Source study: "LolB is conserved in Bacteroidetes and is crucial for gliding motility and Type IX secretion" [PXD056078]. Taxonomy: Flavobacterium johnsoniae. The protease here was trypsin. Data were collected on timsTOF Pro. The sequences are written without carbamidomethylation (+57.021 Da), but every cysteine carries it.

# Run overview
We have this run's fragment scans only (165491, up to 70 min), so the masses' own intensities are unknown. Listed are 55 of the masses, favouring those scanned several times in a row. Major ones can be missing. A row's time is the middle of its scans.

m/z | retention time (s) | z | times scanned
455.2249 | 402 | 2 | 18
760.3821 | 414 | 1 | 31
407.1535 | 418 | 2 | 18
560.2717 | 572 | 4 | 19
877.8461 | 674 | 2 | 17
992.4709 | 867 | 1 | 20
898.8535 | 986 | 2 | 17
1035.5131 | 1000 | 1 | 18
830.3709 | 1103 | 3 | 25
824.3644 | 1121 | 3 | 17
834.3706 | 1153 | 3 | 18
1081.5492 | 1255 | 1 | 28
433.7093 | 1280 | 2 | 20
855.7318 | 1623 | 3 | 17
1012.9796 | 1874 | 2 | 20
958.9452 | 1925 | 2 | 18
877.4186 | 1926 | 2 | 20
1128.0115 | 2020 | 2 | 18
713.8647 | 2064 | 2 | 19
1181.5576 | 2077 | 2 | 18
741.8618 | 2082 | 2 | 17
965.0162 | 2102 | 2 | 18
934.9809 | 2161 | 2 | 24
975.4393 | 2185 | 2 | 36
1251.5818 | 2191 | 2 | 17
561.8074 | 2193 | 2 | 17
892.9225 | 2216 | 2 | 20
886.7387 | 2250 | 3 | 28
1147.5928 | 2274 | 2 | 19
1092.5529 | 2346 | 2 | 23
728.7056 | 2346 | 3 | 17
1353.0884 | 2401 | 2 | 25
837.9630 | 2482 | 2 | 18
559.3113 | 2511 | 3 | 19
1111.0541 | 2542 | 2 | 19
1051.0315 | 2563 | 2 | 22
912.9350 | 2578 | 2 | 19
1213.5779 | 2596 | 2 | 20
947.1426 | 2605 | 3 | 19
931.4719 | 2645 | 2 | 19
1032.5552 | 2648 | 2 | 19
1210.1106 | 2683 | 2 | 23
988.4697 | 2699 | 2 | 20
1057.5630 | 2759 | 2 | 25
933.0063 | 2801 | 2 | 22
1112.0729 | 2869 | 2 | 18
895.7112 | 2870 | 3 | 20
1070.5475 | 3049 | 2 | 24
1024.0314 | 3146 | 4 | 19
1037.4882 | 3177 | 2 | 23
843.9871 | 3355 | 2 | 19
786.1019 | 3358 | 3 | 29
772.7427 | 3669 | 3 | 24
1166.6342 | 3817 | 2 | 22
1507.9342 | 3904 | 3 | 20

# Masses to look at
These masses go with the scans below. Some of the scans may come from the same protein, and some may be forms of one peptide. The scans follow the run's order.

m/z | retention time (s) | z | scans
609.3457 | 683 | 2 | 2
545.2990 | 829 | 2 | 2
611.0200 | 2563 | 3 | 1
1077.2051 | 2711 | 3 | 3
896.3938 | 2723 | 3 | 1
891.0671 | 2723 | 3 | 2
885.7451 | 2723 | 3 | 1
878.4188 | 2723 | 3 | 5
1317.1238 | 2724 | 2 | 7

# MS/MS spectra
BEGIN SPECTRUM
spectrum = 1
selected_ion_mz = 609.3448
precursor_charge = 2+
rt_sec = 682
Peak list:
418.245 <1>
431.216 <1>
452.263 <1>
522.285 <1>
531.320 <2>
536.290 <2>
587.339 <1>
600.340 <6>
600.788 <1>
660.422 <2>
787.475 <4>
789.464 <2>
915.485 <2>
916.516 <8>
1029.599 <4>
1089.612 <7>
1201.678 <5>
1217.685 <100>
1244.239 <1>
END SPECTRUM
What each peak is: 418.245: y3, 431.216: b4, 531.320: y4, 536.290: b9^2, 600.340: precursor-H2O^2, 787.475: y6, 915.485: b8, 916.516: y7, 1029.599: y8, 1217.685: precursor
Best match: STIEQKIDRK
Estimated confidence: 99%
Protein: TonB-dependent receptor, plug (Fjoh_0252, A5FND7)

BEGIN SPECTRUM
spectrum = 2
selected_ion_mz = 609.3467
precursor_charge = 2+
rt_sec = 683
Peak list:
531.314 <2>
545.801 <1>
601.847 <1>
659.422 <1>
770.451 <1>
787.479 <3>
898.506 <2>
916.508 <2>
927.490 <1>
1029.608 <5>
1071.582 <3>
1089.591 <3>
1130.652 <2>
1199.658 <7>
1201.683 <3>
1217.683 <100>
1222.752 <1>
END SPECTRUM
What each peak is: 659.422: y5, 770.451: y6-NH3, 787.479: y6, 898.506: y7-H2O, 1029.608: y8, 1071.582: b9, 1130.652: y9, 1217.683: precursor
Best match: STIEQKIDRK
Estimated confidence: 90%
Protein: TonB-dependent receptor, plug (Fjoh_0252, A5FND7)

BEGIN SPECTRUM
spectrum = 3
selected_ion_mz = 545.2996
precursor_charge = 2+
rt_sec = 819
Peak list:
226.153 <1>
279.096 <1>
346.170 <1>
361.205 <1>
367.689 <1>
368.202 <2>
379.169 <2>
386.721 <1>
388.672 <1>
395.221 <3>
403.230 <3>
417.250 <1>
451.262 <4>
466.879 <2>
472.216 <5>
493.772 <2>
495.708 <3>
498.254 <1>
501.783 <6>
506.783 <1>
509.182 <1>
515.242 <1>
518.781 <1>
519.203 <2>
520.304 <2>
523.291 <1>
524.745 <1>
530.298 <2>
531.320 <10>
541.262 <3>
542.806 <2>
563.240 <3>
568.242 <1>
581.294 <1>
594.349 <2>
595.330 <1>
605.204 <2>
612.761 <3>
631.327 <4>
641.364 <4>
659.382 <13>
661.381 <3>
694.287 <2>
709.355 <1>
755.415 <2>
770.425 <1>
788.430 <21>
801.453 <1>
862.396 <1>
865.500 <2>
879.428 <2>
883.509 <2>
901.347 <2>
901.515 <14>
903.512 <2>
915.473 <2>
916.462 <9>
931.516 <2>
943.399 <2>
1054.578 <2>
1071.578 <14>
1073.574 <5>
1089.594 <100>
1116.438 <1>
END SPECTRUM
Compared with scan 1, the neutral mass is about 128.09 Da lighter. The peaks in common include that scan's b8. Moved by the same mass: scan 1's y4 to 403.230 (y3 here), y6 to 659.382 (y5 here), y7 to 788.430 (y6 here), y8 to 901.515 (y7 here).
What each peak is: 403.230: y3, 451.262: y7^2, 501.783: y8^2, 531.320: y4, 541.262: b5-H2O, 641.364: y5-H2O, 659.382: y5, 770.425: y6-H2O, 788.430: y6, 883.509: y7-H2O, 901.515: y7, 915.473: b8, 1089.594: precursor
Best match: STIEQKIDR
Estimated confidence: 99%
Protein: TonB-dependent receptor, plug (Fjoh_0252, A5FND7)

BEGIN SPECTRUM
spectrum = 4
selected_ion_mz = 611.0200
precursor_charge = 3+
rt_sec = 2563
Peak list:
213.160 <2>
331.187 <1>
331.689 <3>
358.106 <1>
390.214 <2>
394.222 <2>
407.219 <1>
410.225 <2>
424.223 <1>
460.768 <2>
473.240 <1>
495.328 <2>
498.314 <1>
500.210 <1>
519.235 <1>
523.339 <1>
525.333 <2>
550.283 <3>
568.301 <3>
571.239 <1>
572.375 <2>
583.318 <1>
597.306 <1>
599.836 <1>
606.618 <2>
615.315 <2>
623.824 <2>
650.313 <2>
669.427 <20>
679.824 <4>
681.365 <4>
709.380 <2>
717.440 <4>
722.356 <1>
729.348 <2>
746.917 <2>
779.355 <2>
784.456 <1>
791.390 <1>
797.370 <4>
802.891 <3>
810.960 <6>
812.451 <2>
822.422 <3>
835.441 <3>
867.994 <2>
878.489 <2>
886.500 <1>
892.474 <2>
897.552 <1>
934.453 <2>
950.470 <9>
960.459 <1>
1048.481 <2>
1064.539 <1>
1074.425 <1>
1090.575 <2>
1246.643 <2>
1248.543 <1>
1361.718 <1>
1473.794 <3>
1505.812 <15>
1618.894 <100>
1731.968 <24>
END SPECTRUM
What each peak is: 213.160: b2, 572.375: y5, 669.427: y6, 784.456: y7, 897.552: y8, 1505.812: y14, 1618.894: y15, 1731.968: y16
Best match: VLIDGRPS[Dehydrated]NIDPAQLLK
Estimated confidence: 20%
Also possible: VLID[Dehydrated]GRPSNIDPAQLLK 20%
Localization is not certain.
Protein: TonB-dependent receptor, plug (Fjoh_0252, A5FND7), if the peptide is right

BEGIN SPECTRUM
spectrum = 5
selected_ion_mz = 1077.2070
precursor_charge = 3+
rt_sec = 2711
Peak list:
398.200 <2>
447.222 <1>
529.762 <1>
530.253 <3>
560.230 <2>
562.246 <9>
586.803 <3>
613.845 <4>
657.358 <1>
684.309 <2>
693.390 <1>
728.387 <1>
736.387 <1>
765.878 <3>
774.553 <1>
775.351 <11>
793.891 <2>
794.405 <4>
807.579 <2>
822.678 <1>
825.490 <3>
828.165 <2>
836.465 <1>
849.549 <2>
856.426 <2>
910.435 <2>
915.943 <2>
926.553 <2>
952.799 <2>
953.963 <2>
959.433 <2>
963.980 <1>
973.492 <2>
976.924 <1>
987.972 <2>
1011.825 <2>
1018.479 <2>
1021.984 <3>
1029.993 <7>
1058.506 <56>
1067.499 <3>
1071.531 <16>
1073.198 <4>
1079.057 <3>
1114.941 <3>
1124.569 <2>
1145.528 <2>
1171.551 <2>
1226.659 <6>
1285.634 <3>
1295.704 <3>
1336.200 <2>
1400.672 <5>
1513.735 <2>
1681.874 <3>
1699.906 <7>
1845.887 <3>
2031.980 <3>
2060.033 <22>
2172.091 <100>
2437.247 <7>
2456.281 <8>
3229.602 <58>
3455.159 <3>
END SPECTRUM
What each peak is: 398.200: internal-PSVN, 447.222: y4, 529.762: y10^2, 562.246: y5, 613.845: b13^2, 657.358: b14^2, 736.387: b16^2, 765.878: y14^2, 775.351: y7, 793.891: b17^2, 825.490: b8, 856.426: y8-H2O, 963.980: b20-H2O^2, 1029.993: b21^2, 1058.506: y10, 1071.531: precursor-NH3^3, 1226.659: b13, 1285.634: y12, 1295.704: b14-H2O, 1400.672: y28-H2O^2, 1513.735: b30^2, 1681.874: b18-H2O, 1699.906: b18, 1845.887: y17, 2172.091: b22, 2437.247: b25-H2O, 3229.602: precursor
Best match: VVNVGKDLTTAGASASDIMNNIPSVNVDQDGK
Estimated confidence: 90%
Protein: TonB-dependent receptor, plug (Fjoh_0252, A5FND7)

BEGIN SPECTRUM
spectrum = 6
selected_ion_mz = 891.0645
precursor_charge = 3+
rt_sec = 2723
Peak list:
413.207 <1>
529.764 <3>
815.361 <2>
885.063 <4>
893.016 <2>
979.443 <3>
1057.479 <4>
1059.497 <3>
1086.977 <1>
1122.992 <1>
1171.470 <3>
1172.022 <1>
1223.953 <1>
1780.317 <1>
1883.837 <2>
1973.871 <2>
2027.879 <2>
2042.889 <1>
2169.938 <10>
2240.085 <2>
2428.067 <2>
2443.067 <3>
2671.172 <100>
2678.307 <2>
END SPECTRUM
What each peak is: 413.207: b4-H2O, 529.764: y10^2, 885.063: precursor-H2O^3, 1883.837: y17, 2169.938: y21, 2443.067: y24, 2671.172: precursor
Best match: DLTTAGASASDIMNNIPSVNVDQDGK, carrying a calcium ion in place of two protons (+37.947 Da) at an undetermined site
Estimated confidence: 30%
Protein: TonB-dependent receptor, plug (Fjoh_0252, A5FND7), if the peptide is right

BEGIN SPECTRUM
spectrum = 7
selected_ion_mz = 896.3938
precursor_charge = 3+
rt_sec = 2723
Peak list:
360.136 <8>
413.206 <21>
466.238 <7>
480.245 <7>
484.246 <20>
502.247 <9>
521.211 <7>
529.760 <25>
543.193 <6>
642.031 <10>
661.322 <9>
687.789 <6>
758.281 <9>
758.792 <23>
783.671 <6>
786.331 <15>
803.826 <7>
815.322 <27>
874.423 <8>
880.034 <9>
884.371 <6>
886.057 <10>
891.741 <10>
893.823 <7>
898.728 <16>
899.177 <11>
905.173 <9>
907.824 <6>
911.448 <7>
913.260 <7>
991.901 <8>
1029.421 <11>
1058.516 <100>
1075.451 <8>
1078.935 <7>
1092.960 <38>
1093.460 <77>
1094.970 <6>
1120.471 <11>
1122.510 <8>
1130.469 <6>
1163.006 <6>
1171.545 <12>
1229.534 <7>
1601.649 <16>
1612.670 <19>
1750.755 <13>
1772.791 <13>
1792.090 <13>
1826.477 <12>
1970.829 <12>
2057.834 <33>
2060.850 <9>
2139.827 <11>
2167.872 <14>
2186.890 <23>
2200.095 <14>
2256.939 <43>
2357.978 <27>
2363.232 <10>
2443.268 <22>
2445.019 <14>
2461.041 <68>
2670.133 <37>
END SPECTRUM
What each peak is: 413.206: b4-H2O, 484.246: b5-H2O, 502.247: b5, 529.760: y10^2, 661.322: y6, 874.423: y8, 1029.421: y19^2, 1058.516: y10, 1093.460: y21^2, 1120.471: y22-NH3^2, 1612.670: b16-NH3, 1970.829: y18, 2057.834: y19, 2167.872: y21-H2O, 2256.939: y22, 2357.978: y23
Best match: DLTTAGASASDIM[Oxidation]NNIPSVNVDQDGK + a calcium ion in place of two protons (+37.947 Da) (site open)
Estimated confidence: 40%
Protein: TonB-dependent receptor, plug (Fjoh_0252, A5FND7), if the peptide is right

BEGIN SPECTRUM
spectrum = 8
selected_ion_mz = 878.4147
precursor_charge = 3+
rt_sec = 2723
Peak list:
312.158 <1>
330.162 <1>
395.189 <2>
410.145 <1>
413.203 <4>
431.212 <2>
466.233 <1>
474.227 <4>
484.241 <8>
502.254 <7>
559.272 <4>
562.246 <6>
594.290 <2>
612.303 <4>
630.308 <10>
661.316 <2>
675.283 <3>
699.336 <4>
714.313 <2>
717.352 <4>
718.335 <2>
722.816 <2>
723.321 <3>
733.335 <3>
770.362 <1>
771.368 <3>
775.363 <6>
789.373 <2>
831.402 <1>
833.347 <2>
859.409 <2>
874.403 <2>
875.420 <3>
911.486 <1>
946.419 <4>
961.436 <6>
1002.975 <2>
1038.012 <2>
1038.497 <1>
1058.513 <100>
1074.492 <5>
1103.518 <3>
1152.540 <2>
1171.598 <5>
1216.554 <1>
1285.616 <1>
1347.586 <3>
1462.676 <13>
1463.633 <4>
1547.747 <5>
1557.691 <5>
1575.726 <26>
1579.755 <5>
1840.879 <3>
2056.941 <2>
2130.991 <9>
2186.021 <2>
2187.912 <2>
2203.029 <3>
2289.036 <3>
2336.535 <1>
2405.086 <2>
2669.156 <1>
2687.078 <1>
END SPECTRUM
Relative to scan 5, the neutral mass is about 596.38 Da lighter. The peaks in common include scan 5's y5, y7, y10 and y12. Shifted by that mass: that scan's b18 to 1103.518 (b12 here), b22 to 1575.726 (b16 here).
What each peak is: 312.158: b3-H2O, 330.162: b3, 413.203: b4-H2O, 431.212: b4, 484.241: b5-H2O, 502.254: b5, 559.272: b6, 562.246: y5, 612.303: b7-H2O, 630.308: b7, 661.316: y6, 699.336: b8-H2O, 717.352: b8, 770.362: b9-H2O, 775.363: y7, 875.420: b10, 1058.513: y10, 1103.518: b12, 1152.540: y23^2, 1171.598: y11, 1216.554: b13-H2O, 1285.616: y12, 1462.676: b15, 1557.691: b16-H2O, 1575.726: b16, 1840.879: b19-H2O, 2056.941: y20-H2O, 2186.021: y22-NH3, 2203.029: y22, 2405.086: y24
Best match: DLTTAGASASDIMNNIPSVNVDQDGK
Estimated confidence: 99%
Protein: TonB-dependent receptor, plug (Fjoh_0252, A5FND7)

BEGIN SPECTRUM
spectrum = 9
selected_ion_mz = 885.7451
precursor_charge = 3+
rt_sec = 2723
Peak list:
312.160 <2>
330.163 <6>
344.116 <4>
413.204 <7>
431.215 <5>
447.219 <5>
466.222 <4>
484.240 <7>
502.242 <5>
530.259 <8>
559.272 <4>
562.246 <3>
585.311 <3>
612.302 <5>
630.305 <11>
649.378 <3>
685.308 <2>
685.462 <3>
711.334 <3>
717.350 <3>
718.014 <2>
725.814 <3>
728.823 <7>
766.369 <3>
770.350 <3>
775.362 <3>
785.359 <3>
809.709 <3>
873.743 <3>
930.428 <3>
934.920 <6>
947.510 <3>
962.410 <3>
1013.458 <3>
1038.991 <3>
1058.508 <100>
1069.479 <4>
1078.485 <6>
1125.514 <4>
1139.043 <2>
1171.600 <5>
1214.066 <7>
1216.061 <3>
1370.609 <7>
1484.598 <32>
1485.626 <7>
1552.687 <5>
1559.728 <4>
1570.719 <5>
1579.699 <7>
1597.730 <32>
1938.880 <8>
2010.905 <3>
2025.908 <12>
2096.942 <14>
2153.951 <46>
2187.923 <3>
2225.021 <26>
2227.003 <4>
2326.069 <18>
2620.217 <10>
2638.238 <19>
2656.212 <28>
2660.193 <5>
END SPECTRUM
Relative to scan 8, the neutral mass is about 21.99 Da heavier. The peaks in common include scan 8's b5, b6, b7, b8, y5, y7, y10 and y11. Moved by the same mass: that scan's b12 to 1125.514, b16 to 1597.730, y22 to 2225.021.
What each peak is: 312.160: b3-H2O, 330.163: b3, 413.204: b4-H2O, 431.215: b4, 447.219: y4, 484.240: b5-H2O, 502.242: b5, 559.272: b6, 562.246: y5, 612.302: b7-H2O, 630.305: b7, 717.350: b8, 775.362: y7, 809.709: y24^3, 1013.458: y19^2, 1058.508: y10, 1125.514: b12, 1171.600: y11, 1214.066: y24^2, 1370.609: b14, 1579.699: b16-H2O, 1597.730: b16, 1938.880: y18, 2025.908: y19, 2096.942: y20, 2153.951: y21, 2225.021: y22, 2326.069: y23
Best match: DLTTAGASASDIMNNIPSVNVDQDGK, carrying a sodium ion in place of a proton (+21.982 Da) at an undetermined site
Estimated confidence: 90%
Protein: TonB-dependent receptor, plug (Fjoh_0252, A5FND7)

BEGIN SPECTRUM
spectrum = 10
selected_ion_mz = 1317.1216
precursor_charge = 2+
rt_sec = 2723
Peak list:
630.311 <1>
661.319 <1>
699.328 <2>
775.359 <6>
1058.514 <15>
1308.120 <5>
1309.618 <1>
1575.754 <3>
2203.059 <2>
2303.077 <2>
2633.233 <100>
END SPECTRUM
Same neutral mass as scan 8, at another charge and at about the same time. Shared peaks include that scan's b7, b16, y6, y7, y10 and y22.
What each peak is: 630.311: b7, 661.319: y6, 699.328: b8-H2O, 775.359: y7, 1058.514: y10, 1308.120: precursor-H2O^2, 1575.754: b16, 2203.059: y22, 2633.233: precursor
Best match: DLTTAGASASDIMNNIPSVNVDQDGK
Estimated confidence: 60%
Protein: TonB-dependent receptor, plug (Fjoh_0252, A5FND7), if the peptide is right

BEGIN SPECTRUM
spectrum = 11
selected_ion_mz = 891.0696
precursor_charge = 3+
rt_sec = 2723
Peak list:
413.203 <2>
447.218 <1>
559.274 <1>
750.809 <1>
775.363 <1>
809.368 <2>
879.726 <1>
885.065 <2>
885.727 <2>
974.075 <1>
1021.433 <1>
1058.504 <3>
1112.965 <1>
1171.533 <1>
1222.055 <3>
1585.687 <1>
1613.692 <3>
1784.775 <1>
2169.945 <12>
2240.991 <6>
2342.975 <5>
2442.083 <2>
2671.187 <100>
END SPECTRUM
What each peak is: 413.203: b4-H2O, 447.218: y4, 559.274: b6, 775.363: y7, 885.065: precursor-H2O^3, 1021.433: y19^2, 1058.504: y10, 1171.533: y23^2, 1222.055: y24^2, 1585.687: a16, 1613.692: b16, 2169.945: y21, 2240.991: y22, 2671.187: precursor
Best match: DLTTAGASASDIMNNIPSVNVDQDGK with a potassium ion in place of a proton (+37.956 Da) (unlocalised)
Estimated confidence: 40%
Protein: TonB-dependent receptor, plug (Fjoh_0252, A5FND7), if the peptide is right

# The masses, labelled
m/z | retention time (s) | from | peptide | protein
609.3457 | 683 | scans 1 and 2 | STIEQKIDRK | TonB-dependent receptor, plug (A5FND7)
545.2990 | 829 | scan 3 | STIEQKIDR | TonB-dependent receptor, plug (A5FND7)
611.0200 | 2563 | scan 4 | VLIDGRPS[Dehydrated]NIDPAQLLK (only a guess) | TonB-dependent receptor, plug (A5FND7), if the peptide is right
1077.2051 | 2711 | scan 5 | VVNVGKDLTTAGASASDIMNNIPSVNVDQDGK | TonB-dependent receptor, plug (A5FND7)
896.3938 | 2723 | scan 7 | DLTTAGASASDIM[Oxidation]NNIPSVNVDQDGK and a calcium ion in place of two protons (+37.947 Da), position not fixed by the fragments (only a guess) | TonB-dependent receptor, plug (A5FND7), if the peptide is right
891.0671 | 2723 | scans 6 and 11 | DLTTAGASASDIMNNIPSVNVDQDGK and a potassium ion in place of a proton (+37.956 Da), position not fixed by the fragments (only a guess) | TonB-dependent receptor, plug (A5FND7), if the peptide is right
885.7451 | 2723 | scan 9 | DLTTAGASASDIMNNIPSVNVDQDGK + a sodium ion in place of a proton (+21.982 Da) (site open) | TonB-dependent receptor, plug (A5FND7)
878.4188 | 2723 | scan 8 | DLTTAGASASDIMNNIPSVNVDQDGK | TonB-dependent receptor, plug (A5FND7)
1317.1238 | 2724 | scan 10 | DLTTAGASASDIMNNIPSVNVDQDGK (uncertain) | TonB-dependent receptor, plug (A5FND7), if the peptide is right

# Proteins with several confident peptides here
- Scans 1, 2, 3, 5, 8 and 9: 4 peptides of TonB-dependent receptor, plug (Fjoh_0252, A5FND7). These scans cover residues 121-162 of its 805 residues. Scans 4, 6, 7, 10 and 11 may belong here too.